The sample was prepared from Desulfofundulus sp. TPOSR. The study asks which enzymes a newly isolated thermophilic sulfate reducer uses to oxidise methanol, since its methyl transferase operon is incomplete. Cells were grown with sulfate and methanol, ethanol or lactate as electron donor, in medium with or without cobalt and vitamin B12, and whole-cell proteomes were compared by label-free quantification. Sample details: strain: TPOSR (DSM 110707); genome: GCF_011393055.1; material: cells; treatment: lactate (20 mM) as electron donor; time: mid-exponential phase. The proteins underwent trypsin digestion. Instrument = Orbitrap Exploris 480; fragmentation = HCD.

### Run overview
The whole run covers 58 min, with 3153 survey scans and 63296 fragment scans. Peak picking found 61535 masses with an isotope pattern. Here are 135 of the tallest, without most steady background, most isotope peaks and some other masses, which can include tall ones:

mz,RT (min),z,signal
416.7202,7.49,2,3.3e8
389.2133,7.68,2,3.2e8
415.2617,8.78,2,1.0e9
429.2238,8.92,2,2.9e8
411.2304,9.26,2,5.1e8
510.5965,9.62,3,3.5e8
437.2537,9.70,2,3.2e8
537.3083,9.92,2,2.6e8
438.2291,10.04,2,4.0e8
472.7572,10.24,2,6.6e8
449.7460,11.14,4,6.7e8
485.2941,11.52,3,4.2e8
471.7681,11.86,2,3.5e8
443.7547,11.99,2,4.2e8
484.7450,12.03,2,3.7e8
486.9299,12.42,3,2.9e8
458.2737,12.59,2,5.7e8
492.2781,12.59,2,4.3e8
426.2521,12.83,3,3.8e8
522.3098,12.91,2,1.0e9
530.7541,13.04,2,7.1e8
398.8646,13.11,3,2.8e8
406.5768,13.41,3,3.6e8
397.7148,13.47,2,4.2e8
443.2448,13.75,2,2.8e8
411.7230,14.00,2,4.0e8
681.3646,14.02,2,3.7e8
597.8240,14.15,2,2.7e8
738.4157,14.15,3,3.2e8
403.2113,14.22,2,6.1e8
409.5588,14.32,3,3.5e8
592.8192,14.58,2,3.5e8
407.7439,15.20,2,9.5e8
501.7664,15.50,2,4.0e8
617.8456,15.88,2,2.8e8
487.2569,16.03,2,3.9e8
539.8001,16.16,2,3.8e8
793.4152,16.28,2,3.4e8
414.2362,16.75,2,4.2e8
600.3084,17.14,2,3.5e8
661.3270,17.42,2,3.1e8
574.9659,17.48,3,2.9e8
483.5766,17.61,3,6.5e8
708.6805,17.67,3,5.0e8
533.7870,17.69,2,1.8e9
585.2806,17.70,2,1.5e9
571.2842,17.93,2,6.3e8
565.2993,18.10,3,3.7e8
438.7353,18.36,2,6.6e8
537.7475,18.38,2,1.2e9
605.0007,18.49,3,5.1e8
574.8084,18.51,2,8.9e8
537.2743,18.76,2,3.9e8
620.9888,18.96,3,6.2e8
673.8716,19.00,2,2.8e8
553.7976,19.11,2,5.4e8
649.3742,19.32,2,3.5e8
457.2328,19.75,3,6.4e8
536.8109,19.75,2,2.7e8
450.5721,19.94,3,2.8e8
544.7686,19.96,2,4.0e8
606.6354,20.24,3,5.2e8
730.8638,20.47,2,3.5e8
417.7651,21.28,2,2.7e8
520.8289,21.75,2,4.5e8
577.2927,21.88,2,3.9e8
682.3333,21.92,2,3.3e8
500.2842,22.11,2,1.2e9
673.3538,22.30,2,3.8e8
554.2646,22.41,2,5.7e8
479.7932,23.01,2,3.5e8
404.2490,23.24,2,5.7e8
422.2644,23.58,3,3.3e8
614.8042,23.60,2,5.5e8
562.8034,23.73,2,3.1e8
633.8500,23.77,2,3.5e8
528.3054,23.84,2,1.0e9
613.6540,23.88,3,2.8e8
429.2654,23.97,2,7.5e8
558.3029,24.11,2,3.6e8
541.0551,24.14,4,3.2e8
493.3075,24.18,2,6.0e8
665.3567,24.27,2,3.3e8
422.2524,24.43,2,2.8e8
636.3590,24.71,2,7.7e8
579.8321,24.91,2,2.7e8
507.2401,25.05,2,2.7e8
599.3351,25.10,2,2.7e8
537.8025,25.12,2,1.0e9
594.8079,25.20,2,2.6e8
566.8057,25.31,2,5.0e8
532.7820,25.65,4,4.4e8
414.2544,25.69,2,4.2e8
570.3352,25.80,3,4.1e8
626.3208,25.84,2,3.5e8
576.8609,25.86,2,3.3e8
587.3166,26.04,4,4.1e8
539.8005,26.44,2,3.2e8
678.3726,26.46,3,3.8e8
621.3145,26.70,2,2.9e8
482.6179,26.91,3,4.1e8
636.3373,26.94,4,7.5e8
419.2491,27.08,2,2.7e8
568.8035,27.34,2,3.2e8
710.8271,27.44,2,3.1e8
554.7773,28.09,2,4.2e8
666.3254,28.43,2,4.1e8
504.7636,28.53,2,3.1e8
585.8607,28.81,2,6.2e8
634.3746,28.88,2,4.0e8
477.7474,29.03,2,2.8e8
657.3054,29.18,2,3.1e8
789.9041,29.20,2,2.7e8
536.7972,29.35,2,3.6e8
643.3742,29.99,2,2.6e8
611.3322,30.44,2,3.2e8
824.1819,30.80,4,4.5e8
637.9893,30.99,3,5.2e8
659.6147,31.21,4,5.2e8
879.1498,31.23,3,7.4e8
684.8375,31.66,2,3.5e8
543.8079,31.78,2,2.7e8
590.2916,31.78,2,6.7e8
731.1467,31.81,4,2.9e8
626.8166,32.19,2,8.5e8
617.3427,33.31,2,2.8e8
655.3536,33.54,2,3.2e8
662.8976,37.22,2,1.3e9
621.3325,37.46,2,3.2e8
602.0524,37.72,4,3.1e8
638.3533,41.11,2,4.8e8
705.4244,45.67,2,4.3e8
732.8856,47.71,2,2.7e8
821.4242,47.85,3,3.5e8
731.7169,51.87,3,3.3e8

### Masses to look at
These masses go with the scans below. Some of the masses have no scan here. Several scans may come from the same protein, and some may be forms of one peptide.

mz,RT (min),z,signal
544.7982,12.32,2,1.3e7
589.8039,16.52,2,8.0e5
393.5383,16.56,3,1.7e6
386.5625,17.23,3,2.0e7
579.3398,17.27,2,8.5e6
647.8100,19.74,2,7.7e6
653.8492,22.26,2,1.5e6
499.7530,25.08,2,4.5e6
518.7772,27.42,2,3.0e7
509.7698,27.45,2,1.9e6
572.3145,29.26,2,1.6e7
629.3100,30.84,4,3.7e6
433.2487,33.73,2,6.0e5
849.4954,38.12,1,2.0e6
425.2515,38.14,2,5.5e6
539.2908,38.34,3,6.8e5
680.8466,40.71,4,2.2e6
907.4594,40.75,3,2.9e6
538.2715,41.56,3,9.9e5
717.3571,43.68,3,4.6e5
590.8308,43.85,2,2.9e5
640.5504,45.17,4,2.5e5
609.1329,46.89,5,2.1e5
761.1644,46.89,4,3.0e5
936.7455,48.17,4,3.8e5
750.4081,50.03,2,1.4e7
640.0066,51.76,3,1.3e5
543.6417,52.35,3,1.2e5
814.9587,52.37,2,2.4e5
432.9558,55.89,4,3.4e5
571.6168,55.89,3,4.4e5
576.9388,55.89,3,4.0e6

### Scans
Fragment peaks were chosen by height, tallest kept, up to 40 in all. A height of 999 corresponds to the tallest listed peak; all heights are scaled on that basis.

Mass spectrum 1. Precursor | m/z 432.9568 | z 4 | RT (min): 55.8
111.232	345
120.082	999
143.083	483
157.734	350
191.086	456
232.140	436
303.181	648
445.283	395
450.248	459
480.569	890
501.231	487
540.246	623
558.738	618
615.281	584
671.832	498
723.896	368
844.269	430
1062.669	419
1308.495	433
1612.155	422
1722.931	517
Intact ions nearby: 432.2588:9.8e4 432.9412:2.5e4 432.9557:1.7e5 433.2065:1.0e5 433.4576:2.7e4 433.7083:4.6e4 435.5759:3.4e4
Proposed peptides:
1. SMAPIIDELAAEFAGR with a calcium ion in place of two protons (+37.947 Da) (unlocalised) (confidence 40%)
From: Thioredoxin (SAMN02745219_02270, A0A1M6ICE5, Desulfofundulus thermosubterraneus), if the peptide is right
Peak assignments:
111.232	345	unknown
120.082	999	immonium F
143.083	483	internal AA
157.734	350	unknown
191.086	456	a2
232.140	436	y2
303.181	648	y3
445.283	395	unknown
450.248	459	y4
480.569	890	unknown
501.231	487	y9(2+)
540.246	623	unknown
558.738	618	y10(2+)
615.281	584	y11(2+)
671.832	498	y12(2+)
723.896	368	unknown
844.269	430	unknown
1062.669	419	unknown
1308.495	433	unknown
1612.155	422	unknown
1722.931	517	unknown

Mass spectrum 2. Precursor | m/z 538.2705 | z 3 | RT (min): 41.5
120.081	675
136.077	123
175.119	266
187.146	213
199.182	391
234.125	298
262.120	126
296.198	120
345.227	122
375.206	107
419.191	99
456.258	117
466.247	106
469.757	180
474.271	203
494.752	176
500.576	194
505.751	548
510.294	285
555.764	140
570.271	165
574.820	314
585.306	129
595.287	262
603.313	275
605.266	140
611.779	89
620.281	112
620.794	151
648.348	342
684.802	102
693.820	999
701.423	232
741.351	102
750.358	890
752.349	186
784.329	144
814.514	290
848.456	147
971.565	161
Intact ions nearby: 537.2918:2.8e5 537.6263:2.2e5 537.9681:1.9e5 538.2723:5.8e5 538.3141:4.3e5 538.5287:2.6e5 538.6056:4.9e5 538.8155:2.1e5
Proposed peptides:
1. ILFELAGIDEEVAR, carrying a calcium ion in place of two protons (+37.947 Da) at an undetermined site (confidence 90%)
From: Large ribosomal subunit protein uL16 (rplP, A0A1M6G8I8, Desulfofundulus thermosubterraneus)
Peak assignments:
120.081	675	immonium F
136.077	123	unknown
175.119	266	y1
187.146	213	unknown
199.182	391	a2
234.125	298	unknown
262.120	126	unknown
296.198	120	unknown
345.227	122	y3
375.206	107	unknown
419.191	99	unknown
456.258	117	y4-H2O
466.247	106	unknown
469.757	180	unknown
474.271	203	y4
494.752	176	unknown
500.576	194	y13(3+)
505.751	548	unknown
510.294	285	unknown
555.764	140	y10(2+)
570.271	165	unknown
574.820	314	unknown
585.306	129	y5-H2O
595.287	262	unknown
603.313	275	y5
605.266	140	unknown
611.779	89	unknown
620.281	112	y11(2+)
620.794	151	unknown
648.348	342	unknown
684.802	102	unknown
693.820	999	y12(2+)
701.423	232	unknown
741.351	102	y13-H2O(2+)
750.358	890	y13(2+)
752.349	186	unknown
784.329	144	unknown
814.514	290	unknown
848.456	147	unknown
971.565	161	unknown

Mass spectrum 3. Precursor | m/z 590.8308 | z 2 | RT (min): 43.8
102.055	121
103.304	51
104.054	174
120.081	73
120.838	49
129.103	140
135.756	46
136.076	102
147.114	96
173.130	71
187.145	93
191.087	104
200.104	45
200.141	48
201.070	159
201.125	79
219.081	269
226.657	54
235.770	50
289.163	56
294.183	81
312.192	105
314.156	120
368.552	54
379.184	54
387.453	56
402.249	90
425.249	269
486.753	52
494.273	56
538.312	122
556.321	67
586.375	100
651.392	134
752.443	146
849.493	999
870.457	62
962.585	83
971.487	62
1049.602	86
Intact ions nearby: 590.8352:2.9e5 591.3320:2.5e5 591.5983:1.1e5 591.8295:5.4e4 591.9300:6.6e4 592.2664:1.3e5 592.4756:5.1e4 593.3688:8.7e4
Proposed peptides:
1. MSIPTLIMFK (confidence 99%)
From: Thioredoxin (SAMN02745219_02270, A0A1M6ICE5, Desulfofundulus thermosubterraneus)
Peak assignments:
102.055	121	unknown
103.304	51	unknown
104.054	174	immonium M
120.081	73	immonium F
120.838	49	unknown
129.103	140	y1-H2O
135.756	46	unknown
136.076	102	unknown
147.114	96	y1
173.130	71	internal SI-CO
187.145	93	unknown
191.087	104	a2
200.104	45	unknown
200.141	48	unknown
201.070	159	b2-H2O
201.125	79	internal SI
219.081	269	b2
226.657	54	unknown
235.770	50	unknown
289.163	56	unknown
294.183	81	y2
312.192	105	internal IPT
314.156	120	b3-H2O
368.552	54	unknown
379.184	54	unknown
387.453	56	unknown
402.249	90	unknown
425.249	269	y7(2+)
486.753	52	unknown
494.273	56	unknown
538.312	122	y4
556.321	67	internal PTLIM
586.375	100	unknown
651.392	134	y5
752.443	146	y6
849.493	999	y7
870.457	62	unknown
962.585	83	y8
971.487	62	unknown
1049.602	86	y9

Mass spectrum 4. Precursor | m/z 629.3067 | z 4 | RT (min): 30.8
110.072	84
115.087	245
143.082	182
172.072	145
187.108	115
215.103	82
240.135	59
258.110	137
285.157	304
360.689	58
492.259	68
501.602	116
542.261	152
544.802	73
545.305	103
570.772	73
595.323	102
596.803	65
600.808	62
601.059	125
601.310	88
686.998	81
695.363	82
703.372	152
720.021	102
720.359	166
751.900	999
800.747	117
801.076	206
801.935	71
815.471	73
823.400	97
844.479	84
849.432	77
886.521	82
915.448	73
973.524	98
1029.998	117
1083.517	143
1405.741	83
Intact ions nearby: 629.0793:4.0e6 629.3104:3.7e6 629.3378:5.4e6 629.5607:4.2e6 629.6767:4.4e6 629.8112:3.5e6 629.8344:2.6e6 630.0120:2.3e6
Proposed peptides:
1. AADVVTEMHLINHPYYDGVE[Methyl]AR (confidence 30%)
From: Cob(I)alamin adenosyltransferase (SAMN02745219_00706, A0A1M6CJS3, Desulfofundulus thermosubterraneus), if the peptide is right
Peak assignments:
110.072	84	immonium H
115.087	245	a2
143.082	182	b2
172.072	145	unknown
187.108	115	unknown
215.103	82	unknown
240.135	59	unknown
258.110	137	b3
285.157	304	unknown
360.689	58	unknown
492.259	68	unknown
501.602	116	unknown
542.261	152	y9(2+)
544.802	73	unknown
545.305	103	y5
570.772	73	unknown
595.323	102	unknown
596.803	65	unknown
600.808	62	unknown
601.059	125	unknown
601.310	88	unknown
686.998	81	y17(3+)
695.363	82	unknown
703.372	152	unknown
720.021	102	y18(3+)
720.359	166	y18(3+) 13C
751.900	999	unknown
800.747	117	unknown
801.076	206	unknown
801.935	71	unknown
815.471	73	unknown
823.400	97	y7
844.479	84	unknown
849.432	77	y14(2+)
886.521	82	unknown
915.448	73	unknown
973.524	98	unknown
1029.998	117	y17(2+)
1083.517	143	y9
1405.741	83	unknown

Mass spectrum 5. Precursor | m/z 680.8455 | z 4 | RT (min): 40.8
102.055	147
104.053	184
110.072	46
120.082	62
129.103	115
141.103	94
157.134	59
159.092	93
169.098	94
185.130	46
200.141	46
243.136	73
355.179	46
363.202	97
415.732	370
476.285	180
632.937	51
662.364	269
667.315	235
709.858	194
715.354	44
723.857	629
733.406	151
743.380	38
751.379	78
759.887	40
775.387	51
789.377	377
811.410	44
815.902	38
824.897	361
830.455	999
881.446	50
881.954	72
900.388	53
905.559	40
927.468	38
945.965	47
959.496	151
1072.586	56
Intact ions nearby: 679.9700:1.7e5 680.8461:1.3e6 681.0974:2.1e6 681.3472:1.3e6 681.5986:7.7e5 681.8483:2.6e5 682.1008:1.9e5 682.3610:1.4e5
Proposed peptides:
1. AKGGTEVHFGEYGLMALEPAWITSR (confidence 99%)
From: Large ribosomal subunit protein uL16 (rplP, A0A1M6G8I8, Desulfofundulus thermosubterraneus)
Peak assignments:
102.055	147	immonium E
104.053	184	immonium M
110.072	46	immonium H
120.082	62	immonium F
129.103	115	unknown
141.103	94	internal PA-CO
157.134	59	internal AL-CO
159.092	93	immonium W
169.098	94	internal PA
185.130	46	internal AL
200.141	46	b2
243.136	73	internal LE
355.179	46	internal PAW
363.202	97	y3
415.732	370	y7(2+)
476.285	180	y4
632.937	51	unknown
662.364	269	y5
667.315	235	b13(2+)
709.858	194	unknown
715.354	44	unknown
723.857	629	b14(2+)
733.406	151	y6
743.380	38	unknown
751.379	78	unknown
759.887	40	unknown
775.387	51	unknown
789.377	377	b15(2+)
811.410	44	unknown
815.902	38	b16-H2O(2+)
824.897	361	b16(2+)
830.455	999	y7
881.446	50	b17(2+)
881.954	72	b17(2+) 13C
900.388	53	unknown
905.559	40	unknown
927.468	38	b9
945.965	47	b18(2+)
959.496	151	y8
1072.586	56	y9

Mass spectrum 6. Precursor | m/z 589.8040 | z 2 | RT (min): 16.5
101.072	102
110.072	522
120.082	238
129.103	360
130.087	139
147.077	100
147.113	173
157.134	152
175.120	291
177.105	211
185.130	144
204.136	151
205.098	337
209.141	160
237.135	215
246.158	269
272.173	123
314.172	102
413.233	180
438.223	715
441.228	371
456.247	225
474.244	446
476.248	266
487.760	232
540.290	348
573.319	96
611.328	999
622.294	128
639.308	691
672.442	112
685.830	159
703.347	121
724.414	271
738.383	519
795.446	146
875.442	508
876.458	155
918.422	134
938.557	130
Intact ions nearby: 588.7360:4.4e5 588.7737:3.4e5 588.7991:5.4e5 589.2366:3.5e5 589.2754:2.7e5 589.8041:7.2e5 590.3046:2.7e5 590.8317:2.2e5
Proposed peptides:
1. GFVHVYTGNGK (confidence 99%)
From: Cob(I)alamin adenosyltransferase (SAMN02745219_00706, A0A1M6CJS3, Desulfofundulus thermosubterraneus)
Peak assignments:
101.072	102	unknown
110.072	522	immonium H
120.082	238	immonium F
129.103	360	y1-H2O
130.087	139	y1-NH3
147.077	100	unknown
147.113	173	y1
157.134	152	unknown
175.120	291	unknown
177.105	211	a2
185.130	144	unknown
204.136	151	y2
205.098	337	b2
209.141	160	internal VH-CO
237.135	215	internal VH
246.158	269	unknown
272.173	123	unknown
314.172	102	unknown
413.233	180	a4
438.223	715	y8(2+)
441.228	371	b4
456.247	225	unknown
474.244	446	unknown
476.248	266	y5
487.760	232	y9(2+)
540.290	348	b5
573.319	96	unknown
611.328	999	unknown
622.294	128	y6-NH3
639.308	691	y6
672.442	112	unknown
685.830	159	unknown
703.347	121	b6
724.414	271	unknown
738.383	519	y7
795.446	146	unknown
875.442	508	y8
876.458	155	unknown
918.422	134	unknown
938.557	130	unknown

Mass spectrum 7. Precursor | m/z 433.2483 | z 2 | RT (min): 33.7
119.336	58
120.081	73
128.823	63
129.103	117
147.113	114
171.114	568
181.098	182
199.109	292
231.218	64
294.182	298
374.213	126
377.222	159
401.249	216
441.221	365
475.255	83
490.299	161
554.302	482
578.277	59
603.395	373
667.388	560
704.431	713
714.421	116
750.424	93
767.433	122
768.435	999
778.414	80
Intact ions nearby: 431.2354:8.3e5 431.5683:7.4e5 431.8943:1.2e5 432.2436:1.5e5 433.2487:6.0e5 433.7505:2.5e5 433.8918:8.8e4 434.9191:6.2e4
Proposed peptides:
1. PTLIM[Oxidation]FK (confidence 99%)
From: Thioredoxin (SAMN02745219_02270, A0A1M6ICE5, Desulfofundulus thermosubterraneus)
Peak assignments:
119.336	58	unknown
120.081	73	immonium F
128.823	63	unknown
129.103	117	y1-H2O
147.113	114	y1
171.114	568	a2
181.098	182	b2-H2O
199.109	292	b2
231.218	64	unknown
294.182	298	y2
374.213	126	internal LIM[Oxidation]
377.222	159	y3-CH4SO
401.249	216	precursor-CH4SO(2+)
441.221	365	y3
475.255	83	unknown
490.299	161	unknown
554.302	482	y4
578.277	59	unknown
603.395	373	unknown
667.388	560	y5
704.431	713	y6-CH4SO
714.421	116	unknown
750.424	93	y6-H2O
767.433	122	unknown
768.435	999	y6
778.414	80	unknown

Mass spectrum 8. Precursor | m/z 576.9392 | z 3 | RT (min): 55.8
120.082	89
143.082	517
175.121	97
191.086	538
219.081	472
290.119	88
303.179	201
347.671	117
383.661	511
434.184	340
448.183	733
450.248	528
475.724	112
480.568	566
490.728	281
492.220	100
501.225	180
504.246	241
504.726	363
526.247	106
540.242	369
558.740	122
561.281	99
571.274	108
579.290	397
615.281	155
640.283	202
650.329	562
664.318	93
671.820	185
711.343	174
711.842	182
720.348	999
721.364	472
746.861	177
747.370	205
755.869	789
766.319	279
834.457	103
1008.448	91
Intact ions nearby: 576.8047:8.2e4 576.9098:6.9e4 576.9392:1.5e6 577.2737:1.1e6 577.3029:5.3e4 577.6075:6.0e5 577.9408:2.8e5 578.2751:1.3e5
Proposed peptides:
1. SMAPIIDELAAEFAGR and a calcium ion in place of two protons (+37.947 Da), position not fixed by the fragments (confidence 90%)
From: Thioredoxin (SAMN02745219_02270, A0A1M6ICE5, Desulfofundulus thermosubterraneus)
Peak assignments:
120.082	89	immonium F
143.082	517	internal AA
175.121	97	y1
191.086	538	a2
219.081	472	b2
290.119	88	b3
303.179	201	y3
347.671	117	unknown
383.661	511	unknown
434.184	340	unknown
448.183	733	unknown
450.248	528	y4
475.724	112	unknown
480.568	566	y13(3+)
490.728	281	unknown
492.220	100	unknown
501.225	180	unknown
504.246	241	y14(3+)
504.726	363	unknown
526.247	106	unknown
540.242	369	unknown
558.740	122	y10(2+)
561.281	99	y5-H2O
571.274	108	precursor-NH3(3+)
579.290	397	y5
615.281	155	y11(2+)
640.283	202	unknown
650.329	562	y6
664.318	93	unknown
671.820	185	y12(2+)
711.343	174	y13-H2O(2+)
711.842	182	y13-NH3(2+)
720.348	999	y13(2+)
721.364	472	y7
746.861	177	y14-H2O(2+)
747.370	205	y14-NH3(2+)
755.869	789	y14(2+)
766.319	279	b7
834.457	103	y8
1008.448	91	b9

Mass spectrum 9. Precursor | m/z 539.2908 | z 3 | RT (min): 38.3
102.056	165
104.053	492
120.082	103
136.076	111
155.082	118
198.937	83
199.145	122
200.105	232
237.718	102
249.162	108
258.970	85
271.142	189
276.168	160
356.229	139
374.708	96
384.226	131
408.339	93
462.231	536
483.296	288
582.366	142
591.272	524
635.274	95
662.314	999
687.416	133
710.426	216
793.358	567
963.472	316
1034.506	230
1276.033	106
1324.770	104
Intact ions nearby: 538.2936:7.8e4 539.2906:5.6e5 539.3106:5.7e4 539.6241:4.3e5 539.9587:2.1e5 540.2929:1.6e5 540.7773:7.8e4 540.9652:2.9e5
Proposed peptides:
1. AGAALVVAGLMAEGETR (confidence 99%)
From: UDP-N-acetylglucosamine 1-carboxyvinyltransferase (murA, A0A1M6D9B2, Desulfofundulus thermosubterraneus)
Peak assignments:
102.056	165	immonium E
104.053	492	immonium M
120.082	103	unknown
136.076	111	unknown
155.082	118	unknown
198.937	83	unknown
199.145	122	internal VV
200.105	232	b3
237.718	102	unknown
249.162	108	unknown
258.970	85	unknown
271.142	189	b4
276.168	160	y2
356.229	139	a5
374.708	96	unknown
384.226	131	b5
408.339	93	unknown
462.231	536	y4
483.296	288	b6
582.366	142	b7
591.272	524	y5
635.274	95	unknown
662.314	999	y6
687.416	133	unknown
710.426	216	b9
793.358	567	y7
963.472	316	y9
1034.506	230	y10
1276.033	106	unknown
1324.770	104	unknown

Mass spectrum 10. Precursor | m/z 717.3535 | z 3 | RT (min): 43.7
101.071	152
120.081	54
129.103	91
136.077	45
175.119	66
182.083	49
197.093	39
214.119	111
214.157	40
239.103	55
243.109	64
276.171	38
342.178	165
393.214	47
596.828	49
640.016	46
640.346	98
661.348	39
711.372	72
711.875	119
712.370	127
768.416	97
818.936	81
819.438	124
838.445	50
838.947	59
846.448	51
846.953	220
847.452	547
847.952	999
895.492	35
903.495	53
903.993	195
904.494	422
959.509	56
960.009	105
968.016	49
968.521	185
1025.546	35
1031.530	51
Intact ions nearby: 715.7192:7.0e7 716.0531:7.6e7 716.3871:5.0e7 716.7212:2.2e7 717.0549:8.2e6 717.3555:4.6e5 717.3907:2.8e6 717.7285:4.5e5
Proposed peptides: no reliable match

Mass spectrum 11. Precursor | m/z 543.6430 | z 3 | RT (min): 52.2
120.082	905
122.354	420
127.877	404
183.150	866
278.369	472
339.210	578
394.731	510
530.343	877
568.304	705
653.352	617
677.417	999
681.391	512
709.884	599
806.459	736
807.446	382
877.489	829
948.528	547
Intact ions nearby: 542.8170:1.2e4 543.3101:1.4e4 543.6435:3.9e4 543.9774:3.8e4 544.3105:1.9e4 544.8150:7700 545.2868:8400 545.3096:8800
Proposed peptides:
1. PIIDELAAEFAGRVK (confidence 99%)
From: Thioredoxin (SAMN02745219_02270, A0A1M6ICE5, Desulfofundulus thermosubterraneus)
Peak assignments:
120.082	905	immonium F
122.354	420	unknown
127.877	404	unknown
183.150	866	a2
278.369	472	unknown
339.210	578	y6(2+)
394.731	510	y7-H2O(2+)
530.343	877	y5
568.304	705	b5
653.352	617	y12(2+)
677.417	999	y6
681.391	512	b6
709.884	599	y13(2+)
806.459	736	y7
807.446	382	unknown
877.489	829	y8
948.528	547	y9

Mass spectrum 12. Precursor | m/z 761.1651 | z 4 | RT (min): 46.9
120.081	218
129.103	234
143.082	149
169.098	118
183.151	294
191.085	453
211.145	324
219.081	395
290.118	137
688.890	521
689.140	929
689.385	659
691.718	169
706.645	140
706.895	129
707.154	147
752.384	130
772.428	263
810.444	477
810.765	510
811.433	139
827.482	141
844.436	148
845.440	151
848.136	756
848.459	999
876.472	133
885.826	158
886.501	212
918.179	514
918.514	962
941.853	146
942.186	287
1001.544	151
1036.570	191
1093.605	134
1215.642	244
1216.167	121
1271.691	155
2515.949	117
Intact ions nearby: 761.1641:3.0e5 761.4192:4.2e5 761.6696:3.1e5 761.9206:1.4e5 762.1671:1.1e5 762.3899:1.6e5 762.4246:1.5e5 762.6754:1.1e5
Relative to scan 8, this peptide measures about 1312.84 Da heavier. Recurring here: that scan's b2 and b3. Shifted by that mass, divided by the ion's charge: that scan's y11(2+) to 1271.691 (y23(2+) here), y13(3+) to 918.179 (y25(3+) here), y14(3+) to 941.853 (y26(3+) here).
Proposed peptides:
1. SMAPIIDELAAEFAGRVKVAKVNVDQNR (confidence 90%)
From: Thioredoxin (SAMN02745219_02270, A0A1M6ICE5, Desulfofundulus thermosubterraneus)
Peak assignments:
120.081	218	immonium F
129.103	234	unknown
143.082	149	unknown
169.098	118	unknown
183.151	294	unknown
191.085	453	a2
211.145	324	unknown
219.081	395	b2
290.118	137	b3
688.890	521	y25(4+)
689.140	929	y25(4+) 13C
689.385	659	y25(4+) 13C2
691.718	169	unknown
706.645	140	y26(4+)
706.895	129	y26(4+) 13C
707.154	147	unknown
752.384	130	unknown
772.428	263	unknown
810.444	477	y22(3+)
810.765	510	unknown
811.433	139	unknown
827.482	141	y15(2+)
844.436	148	y7
845.440	151	y7 13C
848.136	756	y23(3+)
848.459	999	unknown
876.472	133	unknown
885.826	158	y24(3+)
886.501	212	unknown
918.179	514	y25(3+)
918.514	962	y25(3+) 13C
941.853	146	y26(3+)
942.186	287	y26(3+) 13C
1001.544	151	unknown
1036.570	191	y19(2+)
1093.605	134	unknown
1215.642	244	unknown
1216.167	121	unknown
1271.691	155	y23(2+)
2515.949	117	unknown

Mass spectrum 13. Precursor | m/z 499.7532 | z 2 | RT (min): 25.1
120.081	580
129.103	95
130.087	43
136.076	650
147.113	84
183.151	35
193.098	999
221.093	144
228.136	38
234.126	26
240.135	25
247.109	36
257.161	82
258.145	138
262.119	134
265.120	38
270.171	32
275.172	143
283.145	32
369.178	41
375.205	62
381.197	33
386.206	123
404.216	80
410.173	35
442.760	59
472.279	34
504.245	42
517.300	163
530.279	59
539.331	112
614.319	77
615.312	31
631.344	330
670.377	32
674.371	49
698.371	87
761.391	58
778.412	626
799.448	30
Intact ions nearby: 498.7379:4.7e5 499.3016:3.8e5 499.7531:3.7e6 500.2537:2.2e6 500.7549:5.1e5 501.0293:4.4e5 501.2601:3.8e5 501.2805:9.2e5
Proposed peptides:
1. GYFNLEQK (confidence 99%)
From: UDP-N-acetylglucosamine 1-carboxyvinyltransferase (murA, A0A1M6D9B2, Desulfofundulus thermosubterraneus)
Peak assignments:
120.081	580	immonium F
129.103	95	y1-H2O
130.087	43	y1-NH3
136.076	650	immonium Y
147.113	84	y1
183.151	35	unknown
193.098	999	a2
221.093	144	b2
228.136	38	internal NL
234.126	26	internal FN-CO
240.135	25	unknown
247.109	36	unknown
257.161	82	y2-H2O
258.145	138	y2-NH3
262.119	134	internal FN
265.120	38	unknown
270.171	32	unknown
275.172	143	y2
283.145	32	unknown
369.178	41	unknown
375.205	62	internal FNL
381.197	33	y6-NH3(2+)
386.206	123	y3-H2O
404.216	80	y3
410.173	35	unknown
442.760	59	unknown
472.279	34	unknown
504.245	42	internal FNLE
517.300	163	y4
530.279	59	unknown
539.331	112	unknown
614.319	77	y5-NH3
615.312	31	unknown
631.344	330	y5
670.377	32	unknown
674.371	49	unknown
698.371	87	unknown
761.391	58	y6-NH3
778.412	626	y6
799.448	30	unknown
Another precursor seems to contribute: RLEMPAPYPVAPR (3+, m/z 499.61): b4 530.279, y5 539.331, b6 698.371, y7 799.448

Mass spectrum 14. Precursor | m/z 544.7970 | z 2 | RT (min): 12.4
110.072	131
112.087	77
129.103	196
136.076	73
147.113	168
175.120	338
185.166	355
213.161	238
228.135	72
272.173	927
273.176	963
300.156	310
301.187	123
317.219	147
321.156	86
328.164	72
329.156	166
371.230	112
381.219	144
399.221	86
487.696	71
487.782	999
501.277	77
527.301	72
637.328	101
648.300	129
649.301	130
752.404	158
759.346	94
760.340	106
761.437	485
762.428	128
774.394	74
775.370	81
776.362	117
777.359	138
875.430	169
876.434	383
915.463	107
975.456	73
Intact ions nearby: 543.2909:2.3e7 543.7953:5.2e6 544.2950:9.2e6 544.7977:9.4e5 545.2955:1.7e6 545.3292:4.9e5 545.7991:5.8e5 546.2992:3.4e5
Proposed peptides: no reliable match

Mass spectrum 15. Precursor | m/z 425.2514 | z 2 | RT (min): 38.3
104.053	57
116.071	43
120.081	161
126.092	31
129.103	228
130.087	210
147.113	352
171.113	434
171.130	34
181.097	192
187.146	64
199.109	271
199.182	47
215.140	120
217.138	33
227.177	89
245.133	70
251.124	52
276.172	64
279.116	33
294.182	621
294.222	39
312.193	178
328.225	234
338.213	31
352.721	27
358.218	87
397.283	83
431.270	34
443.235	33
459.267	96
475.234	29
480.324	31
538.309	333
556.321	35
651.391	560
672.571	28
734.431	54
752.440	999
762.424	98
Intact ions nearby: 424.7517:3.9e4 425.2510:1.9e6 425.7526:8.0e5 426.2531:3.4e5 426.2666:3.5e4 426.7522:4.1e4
Relative to scan 7, the neutral mass is about 15.99 Da lighter. Shared peaks include scan 7's b2, y1 and y2. Shifted by that mass: scan 7's y4 to 538.309, y5 to 651.391, y6 to 752.440.
Proposed peptides:
1. PTLIMFK (confidence 98%)
From: Thioredoxin (SAMN02745219_02270, A0A1M6ICE5, Desulfofundulus thermosubterraneus)
Peak assignments:
104.053	57	immonium M
116.071	43	unknown
120.081	161	immonium F
126.092	31	unknown
129.103	228	y1-H2O
130.087	210	y1-NH3
147.113	352	y1
171.113	434	a2
171.130	34	unknown
181.097	192	b2-H2O
187.146	64	internal TL-CO
199.109	271	b2
199.182	47	internal LI-CO
215.140	120	internal TL
217.138	33	internal IM-CO
227.177	89	internal LI
245.133	70	internal IM
251.124	52	internal MF-CO
276.172	64	y2-H2O
279.116	33	internal MF
294.182	621	y2
294.222	39	unknown
312.193	178	b3
328.225	234	internal TLI
338.213	31	unknown
352.721	27	unknown
358.218	87	internal LIM
397.283	83	unknown
431.270	34	unknown
443.235	33	unknown
459.267	96	internal TLIM
475.234	29	unknown
480.324	31	unknown
538.309	333	y4
556.321	35	b5
651.391	560	y5
672.571	28	unknown
734.431	54	y6-H2O
752.440	999	y6
762.424	98	unknown

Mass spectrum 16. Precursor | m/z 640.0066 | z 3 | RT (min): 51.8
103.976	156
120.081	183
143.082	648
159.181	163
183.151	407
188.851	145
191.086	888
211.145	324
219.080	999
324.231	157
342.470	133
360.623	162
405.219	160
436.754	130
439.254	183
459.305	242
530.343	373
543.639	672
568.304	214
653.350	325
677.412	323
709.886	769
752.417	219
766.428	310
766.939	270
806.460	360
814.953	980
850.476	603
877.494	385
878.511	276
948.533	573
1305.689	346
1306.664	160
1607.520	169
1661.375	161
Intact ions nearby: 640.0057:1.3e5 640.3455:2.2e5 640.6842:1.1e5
Against scan 11, this peptide measures about 289.09 Da heavier. Shared peaks include that scan's y5, y6, y7, y8, y9, y12(2+) and y13(2+).
Proposed peptides:
1. SMAPIIDELAAEFAGRVK (confidence 90%)
From: Thioredoxin (SAMN02745219_02270, A0A1M6ICE5, Desulfofundulus thermosubterraneus)
Peak assignments:
103.976	156	unknown
120.081	183	immonium F
143.082	648	internal AA
159.181	163	unknown
183.151	407	internal PI-CO
188.851	145	unknown
191.086	888	a2
211.145	324	internal PI
219.080	999	b2
324.231	157	internal PII
342.470	133	unknown
360.623	162	unknown
405.219	160	unknown
436.754	130	unknown
439.254	183	y8(2+)
459.305	242	y4
530.343	373	y5
543.639	672	y15(3+)
568.304	214	internal PIIDE
653.350	325	y12(2+)
677.412	323	y6
709.886	769	y13(2+)
752.417	219	unknown
766.428	310	y14(2+)
766.939	270	unknown
806.460	360	y7
814.953	980	y15(2+)
850.476	603	y16(2+)
877.494	385	y8
878.511	276	unknown
948.533	573	y9
1305.689	346	y12
1306.664	160	unknown
1607.520	169	unknown
1661.375	161	unknown

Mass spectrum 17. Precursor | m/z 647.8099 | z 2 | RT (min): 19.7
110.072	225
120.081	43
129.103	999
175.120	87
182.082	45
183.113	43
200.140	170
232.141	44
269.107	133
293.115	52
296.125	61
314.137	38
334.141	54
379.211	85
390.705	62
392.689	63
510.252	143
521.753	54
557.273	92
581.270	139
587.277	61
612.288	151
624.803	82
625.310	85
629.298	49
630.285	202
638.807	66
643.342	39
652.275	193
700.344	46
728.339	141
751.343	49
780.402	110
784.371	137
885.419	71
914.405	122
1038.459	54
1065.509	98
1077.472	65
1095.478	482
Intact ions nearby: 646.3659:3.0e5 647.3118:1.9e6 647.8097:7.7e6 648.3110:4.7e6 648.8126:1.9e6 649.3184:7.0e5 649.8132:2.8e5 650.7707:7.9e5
Proposed peptides:
1. AKGGTEVHFGEY (confidence 99%)
From: Large ribosomal subunit protein uL16 (rplP, A0A1M6G8I8, Desulfofundulus thermosubterraneus)
Peak assignments:
110.072	225	immonium H
120.081	43	immonium F
129.103	999	unknown
175.120	87	unknown
182.082	45	y1
183.113	43	b2-NH3
200.140	170	b2
232.141	44	unknown
269.107	133	unknown
293.115	52	y2-H2O
296.125	61	unknown
314.137	38	unknown
334.141	54	internal FGE
379.211	85	unknown
390.705	62	b8(2+)
392.689	63	unknown
510.252	143	unknown
521.753	54	unknown
557.273	92	b11(2+)
581.270	139	unknown
587.277	61	unknown
612.288	151	y11(2+)
624.803	82	unknown
625.310	85	unknown
629.298	49	unknown
630.285	202	unknown
638.807	66	precursor-H2O(2+)
643.342	39	b7
652.275	193	y5
700.344	46	unknown
728.339	141	unknown
751.343	49	y6
780.402	110	b8
784.371	137	unknown
885.419	71	unknown
914.405	122	unknown
1038.459	54	y9
1065.509	98	unknown
1077.472	65	y10-H2O
1095.478	482	y10

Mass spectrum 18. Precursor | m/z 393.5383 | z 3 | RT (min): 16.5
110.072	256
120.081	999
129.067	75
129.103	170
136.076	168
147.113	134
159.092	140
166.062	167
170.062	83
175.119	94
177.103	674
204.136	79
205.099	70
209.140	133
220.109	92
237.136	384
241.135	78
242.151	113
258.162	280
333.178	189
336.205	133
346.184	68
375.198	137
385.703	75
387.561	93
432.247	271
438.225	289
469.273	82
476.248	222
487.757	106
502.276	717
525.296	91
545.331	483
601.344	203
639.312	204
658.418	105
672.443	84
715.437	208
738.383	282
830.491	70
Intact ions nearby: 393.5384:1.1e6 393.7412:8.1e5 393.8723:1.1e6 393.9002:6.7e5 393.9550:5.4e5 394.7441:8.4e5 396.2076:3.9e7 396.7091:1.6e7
Same neutral mass as scan 6, in a different charge state and at about the same time. The peaks in common include scan 6's b2, y1, y2, y5, y6, y7, y8(2+) and y9(2+).
Proposed peptides:
1. GFVHVYTGNGK (confidence 99%)
From: Cob(I)alamin adenosyltransferase (SAMN02745219_00706, A0A1M6CJS3, Desulfofundulus thermosubterraneus)
Peak assignments:
110.072	256	immonium H
120.081	999	immonium F
129.067	75	unknown
129.103	170	y1-H2O
136.076	168	immonium Y
147.113	134	y1
159.092	140	unknown
166.062	167	unknown
170.062	83	unknown
175.119	94	unknown
177.103	674	a2
204.136	79	y2
205.099	70	b2
209.140	133	internal VH-CO
220.109	92	unknown
237.136	384	internal VH
241.135	78	unknown
242.151	113	unknown
258.162	280	unknown
333.178	189	unknown
336.205	133	internal VHV
346.184	68	unknown
375.198	137	y4
385.703	75	unknown
387.561	93	unknown
432.247	271	unknown
438.225	289	y8(2+)
469.273	82	unknown
476.248	222	y5
487.757	106	y9(2+)
502.276	717	unknown
525.296	91	unknown
545.331	483	unknown
601.344	203	unknown
639.312	204	y6
658.418	105	unknown
672.443	84	unknown
715.437	208	unknown
738.383	282	y7
830.491	70	unknown

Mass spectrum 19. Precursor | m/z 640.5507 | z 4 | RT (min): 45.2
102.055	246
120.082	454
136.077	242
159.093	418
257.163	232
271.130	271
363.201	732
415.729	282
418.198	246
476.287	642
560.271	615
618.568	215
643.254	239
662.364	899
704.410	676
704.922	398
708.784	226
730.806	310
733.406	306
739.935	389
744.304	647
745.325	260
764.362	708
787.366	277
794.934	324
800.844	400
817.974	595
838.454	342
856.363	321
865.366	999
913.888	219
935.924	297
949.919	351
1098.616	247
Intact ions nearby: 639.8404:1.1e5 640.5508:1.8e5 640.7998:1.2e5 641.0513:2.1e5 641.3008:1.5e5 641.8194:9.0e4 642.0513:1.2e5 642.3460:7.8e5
Proposed peptides:
1. GGTEVHFGEYGLMALEPAWITSR + a calcium ion in place of two protons (+37.947 Da) (site open) (confidence 40%)
From: Large ribosomal subunit protein uL16 (rplP, A0A1M6G8I8, Desulfofundulus thermosubterraneus), if the peptide is right
Peak assignments:
102.055	246	immonium E
120.082	454	immonium F
136.077	242	immonium Y
159.093	418	immonium W
257.163	232	unknown
271.130	271	unknown
363.201	732	y3
415.729	282	y7(2+)
418.198	246	unknown
476.287	642	y4
560.271	615	unknown
618.568	215	unknown
643.254	239	b12(2+)
662.364	899	y5
704.410	676	unknown
704.922	398	unknown
708.784	226	b13(2+)
730.806	310	unknown
733.406	306	y6
739.935	389	unknown
744.304	647	b14(2+)
745.325	260	unknown
764.362	708	unknown
787.366	277	unknown
794.934	324	unknown
800.844	400	b15(2+)
817.974	595	unknown
838.454	342	unknown
856.363	321	b16-H2O(2+)
865.366	999	b16(2+)
913.888	219	b17(2+)
935.924	297	unknown
949.919	351	unknown
1098.616	247	unknown

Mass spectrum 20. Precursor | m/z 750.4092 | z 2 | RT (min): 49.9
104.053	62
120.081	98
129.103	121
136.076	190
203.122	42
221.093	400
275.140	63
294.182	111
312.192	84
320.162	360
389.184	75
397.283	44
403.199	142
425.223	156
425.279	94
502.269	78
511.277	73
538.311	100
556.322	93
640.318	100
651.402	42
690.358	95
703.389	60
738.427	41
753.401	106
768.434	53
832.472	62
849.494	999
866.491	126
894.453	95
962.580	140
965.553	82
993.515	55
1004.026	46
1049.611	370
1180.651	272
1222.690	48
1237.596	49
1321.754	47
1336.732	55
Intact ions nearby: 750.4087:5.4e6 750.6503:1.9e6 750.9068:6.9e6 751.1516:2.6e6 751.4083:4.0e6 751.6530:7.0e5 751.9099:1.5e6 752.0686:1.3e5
Compared with scan 3, the neutral mass is about 319.16 Da heavier. Shared peaks include that scan's y2, y4, y7, y8 and y9.
Proposed peptides:
1. YGVMSIPTLIMFK (confidence 99%)
From: Thioredoxin (SAMN02745219_02270, A0A1M6ICE5, Desulfofundulus thermosubterraneus)
Peak assignments:
104.053	62	immonium M
120.081	98	immonium F
129.103	121	y1-H2O
136.076	190	immonium Y
203.122	42	unknown
221.093	400	b2
275.140	63	unknown
294.182	111	y2
312.192	84	internal IPT
320.162	360	b3
389.184	75	unknown
397.283	44	unknown
403.199	142	unknown
425.223	156	y3
425.279	94	internal IPTL
502.269	78	unknown
511.277	73	unknown
538.311	100	y4
556.322	93	internal PTLIM
640.318	100	unknown
651.402	42	unknown
690.358	95	unknown
703.389	60	internal PTLIMF
738.427	41	unknown
753.401	106	unknown
768.434	53	unknown
832.472	62	y7-NH3
849.494	999	y7
866.491	126	unknown
894.453	95	unknown
962.580	140	y8
965.553	82	unknown
993.515	55	unknown
1004.026	46	unknown
1049.611	370	y9
1180.651	272	y10
1222.690	48	unknown
1237.596	49	unknown
1321.754	47	unknown
1336.732	55	y12
Another precursor seems to contribute: KYNGQVFGVEDVQDVVEKVLIEAGHAR (4+, m/z 750.66): y5 511.277, y6 640.318, b6 690.358, y7 753.401, y8 866.491, b8 894.453, y9 965.553, b9 993.515, y11 1222.690, b11 1237.596

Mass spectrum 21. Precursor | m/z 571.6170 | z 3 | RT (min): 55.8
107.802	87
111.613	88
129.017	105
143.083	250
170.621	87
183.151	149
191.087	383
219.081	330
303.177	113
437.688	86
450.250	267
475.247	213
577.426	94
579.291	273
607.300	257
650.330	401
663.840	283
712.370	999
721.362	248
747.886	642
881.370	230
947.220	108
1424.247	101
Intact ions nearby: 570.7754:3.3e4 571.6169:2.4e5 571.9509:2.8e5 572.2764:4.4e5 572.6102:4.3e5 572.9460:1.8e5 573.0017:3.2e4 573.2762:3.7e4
Relative to scan 8, the neutral mass is about 15.97 Da lighter. Recurring here: that scan's b2, y3, y4, y5, y6 and y7. Moved by the same mass, divided by the ion's charge: scan 8's y11(2+) to 607.300, y12(2+) to 663.840, y13(2+) to 712.370, y13(3+) to 475.247, y14(2+) to 747.886.
Proposed peptides:
1. SMAPIIDELAAEFAGR plus a sodium ion in place of a proton (+21.982 Da), site not determined (confidence 90%)
From: Thioredoxin (SAMN02745219_02270, A0A1M6ICE5, Desulfofundulus thermosubterraneus)
Peak assignments:
107.802	87	unknown
111.613	88	unknown
129.017	105	unknown
143.083	250	internal AA
170.621	87	unknown
183.151	149	unknown
191.087	383	a2
219.081	330	b2
303.177	113	y3
437.688	86	unknown
450.250	267	y4
475.247	213	y13(3+)
577.426	94	unknown
579.291	273	y5
607.300	257	y11(2+)
650.330	401	y6
663.840	283	y12(2+)
712.370	999	y13(2+)
721.362	248	y7
747.886	642	y14(2+)
881.370	230	unknown
947.220	108	unknown
1424.247	101	unknown

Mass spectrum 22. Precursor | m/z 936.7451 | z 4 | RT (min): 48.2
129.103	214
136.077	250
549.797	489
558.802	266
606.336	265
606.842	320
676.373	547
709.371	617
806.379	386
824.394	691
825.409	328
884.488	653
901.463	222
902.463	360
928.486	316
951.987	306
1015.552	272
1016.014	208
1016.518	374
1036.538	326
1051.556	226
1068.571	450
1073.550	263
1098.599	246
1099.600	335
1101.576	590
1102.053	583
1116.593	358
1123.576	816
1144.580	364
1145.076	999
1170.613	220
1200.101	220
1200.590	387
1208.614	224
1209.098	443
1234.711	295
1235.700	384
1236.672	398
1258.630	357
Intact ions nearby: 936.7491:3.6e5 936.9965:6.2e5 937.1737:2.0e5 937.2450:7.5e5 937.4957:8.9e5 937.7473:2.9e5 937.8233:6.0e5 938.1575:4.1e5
Proposed peptides: no reliable match

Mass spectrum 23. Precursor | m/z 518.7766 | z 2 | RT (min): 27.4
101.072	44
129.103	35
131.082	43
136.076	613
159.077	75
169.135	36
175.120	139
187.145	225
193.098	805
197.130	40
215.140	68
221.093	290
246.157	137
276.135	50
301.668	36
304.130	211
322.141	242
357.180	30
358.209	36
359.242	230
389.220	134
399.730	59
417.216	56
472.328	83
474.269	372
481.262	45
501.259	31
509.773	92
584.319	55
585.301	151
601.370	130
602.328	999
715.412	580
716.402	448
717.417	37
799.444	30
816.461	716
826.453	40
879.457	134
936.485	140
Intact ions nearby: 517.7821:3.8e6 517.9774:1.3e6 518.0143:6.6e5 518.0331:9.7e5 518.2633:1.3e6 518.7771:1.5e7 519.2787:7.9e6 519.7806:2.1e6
Proposed peptides:
1. GYTLQDLAR (confidence 99%)
From: Helix-turn-helix domain-containing protein (GFC01_07655, A0A6N7IRN4, Desulfofundulus thermobenzoicus)
Peak assignments:
101.072	44	immonium Q
129.103	35	unknown
131.082	43	unknown
136.076	613	immonium Y
159.077	75	unknown
169.135	36	unknown
175.120	139	y1
187.145	225	internal TL-CO
193.098	805	a2
197.130	40	internal TL-H2O
215.140	68	internal TL
221.093	290	b2
246.157	137	y2
276.135	50	unknown
301.668	36	y5(2+)
304.130	211	b3-H2O
322.141	242	b3
357.180	30	internal LQD
358.209	36	y6(2+)
359.242	230	y3
389.220	134	unknown
399.730	59	y7-H2O(2+)
417.216	56	b4-H2O
472.328	83	unknown
474.269	372	y4
481.262	45	y8-H2O(2+)
501.259	31	unknown
509.773	92	precursor-H2O(2+)
584.319	55	y5-H2O
585.301	151	y5-NH3
601.370	130	unknown
602.328	999	y5
715.412	580	y6
716.402	448	unknown
717.417	37	unknown
799.444	30	unknown
816.461	716	y7
826.453	40	unknown
879.457	134	unknown
936.485	140	unknown

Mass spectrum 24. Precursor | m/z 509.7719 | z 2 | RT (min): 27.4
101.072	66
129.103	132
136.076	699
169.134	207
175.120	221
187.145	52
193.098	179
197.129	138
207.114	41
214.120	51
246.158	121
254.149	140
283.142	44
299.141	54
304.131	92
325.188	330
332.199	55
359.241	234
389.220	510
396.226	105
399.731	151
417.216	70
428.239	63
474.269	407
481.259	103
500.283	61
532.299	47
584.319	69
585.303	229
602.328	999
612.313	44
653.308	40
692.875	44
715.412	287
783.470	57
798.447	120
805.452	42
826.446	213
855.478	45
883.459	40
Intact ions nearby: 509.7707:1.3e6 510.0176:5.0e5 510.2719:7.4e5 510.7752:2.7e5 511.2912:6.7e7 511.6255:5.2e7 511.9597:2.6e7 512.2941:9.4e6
Compared with scan 23, the neutral mass is about 18.01 Da lighter. The peaks in common include scan 23's y1, y2, y3, y4, y5 and y6. Moved by the same mass: that scan's b3 to 304.131, y7 to 798.447.
Proposed peptides:
1. GYT[Dehydrated]LQDLAR (confidence 90%)
From: Helix-turn-helix domain-containing protein (GFC01_07655, A0A6N7IRN4, Desulfofundulus thermobenzoicus)
Peak assignments:
101.072	66	immonium Q
129.103	132	unknown
136.076	699	immonium Y
169.134	207	internal T[Dehydrated]L-CO
175.120	221	y1
187.145	52	unknown
193.098	179	a2
197.129	138	internal T[Dehydrated]L
207.114	41	unknown
214.120	51	unknown
246.158	121	y2
254.149	140	unknown
283.142	44	unknown
299.141	54	unknown
304.131	92	b3
325.188	330	internal T[Dehydrated]LQ
332.199	55	unknown
359.241	234	y3
389.220	510	a4
396.226	105	unknown
399.731	151	y7(2+)
417.216	70	b4
428.239	63	unknown
474.269	407	y4
481.259	103	y8(2+)
500.283	61	unknown
532.299	47	unknown
584.319	69	y5-H2O
585.303	229	y5-NH3
602.328	999	y5
612.313	44	unknown
653.308	40	unknown
692.875	44	unknown
715.412	287	y6
783.470	57	unknown
798.447	120	y7
805.452	42	unknown
826.446	213	unknown
855.478	45	unknown
883.459	40	unknown

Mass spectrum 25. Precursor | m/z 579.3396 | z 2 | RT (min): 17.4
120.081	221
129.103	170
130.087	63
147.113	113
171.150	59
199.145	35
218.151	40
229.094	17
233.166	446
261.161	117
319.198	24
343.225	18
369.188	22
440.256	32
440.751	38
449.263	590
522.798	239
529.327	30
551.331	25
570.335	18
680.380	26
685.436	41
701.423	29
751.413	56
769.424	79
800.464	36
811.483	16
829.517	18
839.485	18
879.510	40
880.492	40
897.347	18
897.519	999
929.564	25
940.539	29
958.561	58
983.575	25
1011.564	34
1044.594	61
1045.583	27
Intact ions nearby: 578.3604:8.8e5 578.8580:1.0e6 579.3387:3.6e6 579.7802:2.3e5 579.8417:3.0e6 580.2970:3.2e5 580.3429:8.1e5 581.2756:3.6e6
Proposed peptides:
1. IFPDRPITAK (confidence 99%)
From: Large ribosomal subunit protein uL16 (rplP, A0A1M6G8I8, Desulfofundulus thermosubterraneus)
Peak assignments:
120.081	221	immonium F
129.103	170	y1-H2O
130.087	63	y1-NH3
147.113	113	y1
171.150	59	unknown
199.145	35	unknown
218.151	40	y2
229.094	17	unknown
233.166	446	a2
261.161	117	b2
319.198	24	y3
343.225	18	y6(2+)
369.188	22	internal PDR
440.256	32	y8-H2O(2+)
440.751	38	y8-NH3(2+)
449.263	590	y8(2+)
522.798	239	y9(2+)
529.327	30	y5
551.331	25	unknown
570.335	18	precursor-H2O(2+)
680.380	26	internal PDRPIT
685.436	41	y6
701.423	29	unknown
751.413	56	unknown
769.424	79	unknown
800.464	36	y7
811.483	16	a7
829.517	18	unknown
839.485	18	b7
879.510	40	y8-H2O
880.492	40	y8-NH3
897.347	18	unknown
897.519	999	y8
929.564	25	unknown
940.539	29	b8
958.561	58	unknown
983.575	25	a9
1011.564	34	b9
1044.594	61	y9
1045.583	27	unknown

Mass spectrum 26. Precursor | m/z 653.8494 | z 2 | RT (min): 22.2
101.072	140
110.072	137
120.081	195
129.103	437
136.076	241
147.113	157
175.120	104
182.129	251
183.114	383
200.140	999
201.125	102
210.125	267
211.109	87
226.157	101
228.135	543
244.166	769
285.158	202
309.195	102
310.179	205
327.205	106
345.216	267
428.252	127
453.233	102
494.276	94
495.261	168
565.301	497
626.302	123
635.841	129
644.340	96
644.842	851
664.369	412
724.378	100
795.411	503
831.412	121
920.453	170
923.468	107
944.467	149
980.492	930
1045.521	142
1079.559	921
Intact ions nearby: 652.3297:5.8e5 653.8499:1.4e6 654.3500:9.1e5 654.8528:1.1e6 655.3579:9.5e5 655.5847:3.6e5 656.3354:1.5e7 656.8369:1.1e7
Proposed peptides:
1. QVVGQMVGYTPK (confidence 99%)
From: Thioredoxin (SAMN02745219_02270, A0A1M6ICE5, Desulfofundulus thermosubterraneus)
Peak assignments:
101.072	140	a1
110.072	137	unknown
120.081	195	unknown
129.103	437	y1-H2O
136.076	241	immonium Y
147.113	157	y1
175.120	104	unknown
182.129	251	unknown
183.114	383	unknown
200.140	999	a2
201.125	102	unknown
210.125	267	b2-H2O
211.109	87	b2-NH3
226.157	101	y2-H2O
228.135	543	b2
244.166	769	y2
285.158	202	internal VGQ
309.195	102	b3-H2O
310.179	205	b3-NH3
327.205	106	b3
345.216	267	y3
428.252	127	unknown
453.233	102	y8-H2O(2+)
494.276	94	b5-H2O
495.261	168	b5-NH3
565.301	497	y5
626.302	123	b6-NH3
635.841	129	unknown
644.340	96	unknown
644.842	851	precursor-H2O(2+)
664.369	412	y6
724.378	100	b7-H2O
795.411	503	y7
831.412	121	unknown
920.453	170	unknown
923.468	107	y8
944.467	149	b9-H2O
980.492	930	y9
1045.521	142	b10-H2O
1079.559	921	y10

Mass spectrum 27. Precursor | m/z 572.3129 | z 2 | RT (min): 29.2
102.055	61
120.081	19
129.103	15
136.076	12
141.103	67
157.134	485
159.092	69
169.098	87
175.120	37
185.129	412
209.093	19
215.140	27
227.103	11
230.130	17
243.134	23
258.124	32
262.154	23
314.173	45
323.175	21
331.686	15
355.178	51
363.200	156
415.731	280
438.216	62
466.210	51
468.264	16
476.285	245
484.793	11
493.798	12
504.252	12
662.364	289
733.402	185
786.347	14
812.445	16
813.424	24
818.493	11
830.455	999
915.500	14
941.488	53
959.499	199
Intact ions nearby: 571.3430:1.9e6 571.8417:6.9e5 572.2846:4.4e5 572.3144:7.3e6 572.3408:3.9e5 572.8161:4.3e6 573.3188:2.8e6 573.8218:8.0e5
Against scan 5, this peptide measures about 1576.74 Da lighter. The peaks in common include scan 5's y3, y4, y5, y6, y7, y7(2+) and y8.
Proposed peptides:
1. ALEPAWITSR (confidence 99%)
From: Large ribosomal subunit protein uL16 (rplP, A0A1M6G8I8, Desulfofundulus thermosubterraneus)
Peak assignments:
102.055	61	immonium E
120.081	19	unknown
129.103	15	unknown
136.076	12	unknown
141.103	67	internal PA-CO
157.134	485	a2
159.092	69	immonium W
169.098	87	internal PA
175.120	37	y1
185.129	412	b2
209.093	19	internal EP-H2O
215.140	27	internal IT
227.103	11	internal EP
230.130	17	internal AW-CO
243.134	23	internal LE
258.124	32	internal AW
262.154	23	y2
314.173	45	b3
323.175	21	y5-NH3(2+)
331.686	15	y5(2+)
355.178	51	internal PAW
363.200	156	y3
415.731	280	y7(2+)
438.216	62	unknown
466.210	51	unknown
468.264	16	internal PAWI
476.285	245	y4
484.793	11	unknown
493.798	12	unknown
504.252	12	unknown
662.364	289	y5
733.402	185	y6
786.347	14	unknown
812.445	16	y7-H2O
813.424	24	y7-NH3
818.493	11	unknown
830.455	999	y7
915.500	14	unknown
941.488	53	y8-H2O
959.499	199	y8

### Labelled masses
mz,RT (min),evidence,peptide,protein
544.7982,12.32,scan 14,unknown,-
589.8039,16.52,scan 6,GFVHVYTGNGK,Cob(I)alamin adenosyltransferase (A0A1M6CJS3)
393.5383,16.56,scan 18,GFVHVYTGNGK,Cob(I)alamin adenosyltransferase (A0A1M6CJS3)
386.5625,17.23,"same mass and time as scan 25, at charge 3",IFPDRPITAK,rplP
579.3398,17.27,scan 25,IFPDRPITAK,rplP
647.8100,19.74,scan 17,AKGGTEVHFGEY,rplP
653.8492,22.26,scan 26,QVVGQMVGYTPK,Thioredoxin (A0A1M6ICE5)
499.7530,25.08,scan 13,GYFNLEQK,murA
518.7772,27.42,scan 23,GYTLQDLAR,Helix-turn-helix domain-containing protein (A0A6N7IRN4)
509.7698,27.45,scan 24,GYT[Dehydrated]LQDLAR,Helix-turn-helix domain-containing protein (A0A6N7IRN4)
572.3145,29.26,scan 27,ALEPAWITSR,rplP
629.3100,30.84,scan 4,AADVVTEMHLINHPYYDGVE[Methyl]AR (only a guess),"Cob(I)alamin adenosyltransferase (A0A1M6CJS3), if the peptide is right"
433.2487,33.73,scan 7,PTLIM[Oxidation]FK,Thioredoxin (A0A1M6ICE5)
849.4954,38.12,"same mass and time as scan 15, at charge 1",PTLIMFK,Thioredoxin (A0A1M6ICE5)
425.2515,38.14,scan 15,PTLIMFK,Thioredoxin (A0A1M6ICE5)
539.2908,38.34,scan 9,AGAALVVAGLMAEGETR,murA
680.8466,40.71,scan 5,AKGGTEVHFGEYGLMALEPAWITSR,rplP
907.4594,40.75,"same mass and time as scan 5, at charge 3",AKGGTEVHFGEYGLMALEPAWITSR,rplP
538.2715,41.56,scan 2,ILFELAGIDEEVAR + a calcium ion in place of two protons (+37.947 Da) (site open),rplP
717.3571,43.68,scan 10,unknown,-
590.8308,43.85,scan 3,MSIPTLIMFK,Thioredoxin (A0A1M6ICE5)
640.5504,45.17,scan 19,GGTEVHFGEYGLMALEPAWITSR + a calcium ion in place of two protons (+37.947 Da) (site open) (only a guess),"rplP, if the peptide is right"
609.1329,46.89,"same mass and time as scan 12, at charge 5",SMAPIIDELAAEFAGRVKVAKVNVDQNR,Thioredoxin (A0A1M6ICE5)
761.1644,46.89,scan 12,SMAPIIDELAAEFAGRVKVAKVNVDQNR,Thioredoxin (A0A1M6ICE5)
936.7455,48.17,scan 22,unknown,-
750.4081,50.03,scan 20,YGVMSIPTLIMFK,Thioredoxin (A0A1M6ICE5)
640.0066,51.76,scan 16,SMAPIIDELAAEFAGRVK,Thioredoxin (A0A1M6ICE5)
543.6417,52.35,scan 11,PIIDELAAEFAGRVK,Thioredoxin (A0A1M6ICE5)
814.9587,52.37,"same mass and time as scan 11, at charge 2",PIIDELAAEFAGRVK,Thioredoxin (A0A1M6ICE5)
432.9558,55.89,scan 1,SMAPIIDELAAEFAGR + a calcium ion in place of two protons (+37.947 Da) (site open) (only a guess),"Thioredoxin (A0A1M6ICE5), if the peptide is right"
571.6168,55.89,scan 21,SMAPIIDELAAEFAGR with a sodium ion in place of a proton (+21.982 Da); the site is not settled,Thioredoxin (A0A1M6ICE5)
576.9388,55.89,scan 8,SMAPIIDELAAEFAGR with a calcium ion in place of two protons (+37.947 Da) (unlocalised),Thioredoxin (A0A1M6ICE5)

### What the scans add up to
- Scans 2, 5, 17, 25 and 27: 5 peptides of Large ribosomal subunit protein uL16 (rplP, A0A1M6G8I8, Desulfofundulus thermosubterraneus). These scans cover residues 22-46, 69-78 and 103-116 of its 142 residues. Scan 19 may belong here too.
- Scans 3, 7, 8, 11, 12, 15, 16, 20, 21 and 26: 8 peptides of Thioredoxin (SAMN02745219_02270, A0A1M6ICE5, Desulfofundulus thermosubterraneus). These scans cover residues 35-62, 68-80 and 83-94 of its 105 residues. Scan 1 may belong here too.
- Scans 9 and 13: 2 peptides of UDP-N-acetylglucosamine 1-carboxyvinyltransferase (murA, A0A1M6D9B2, Desulfofundulus thermosubterraneus). These scans cover residues 374-390 and 400-407 of its 437 residues.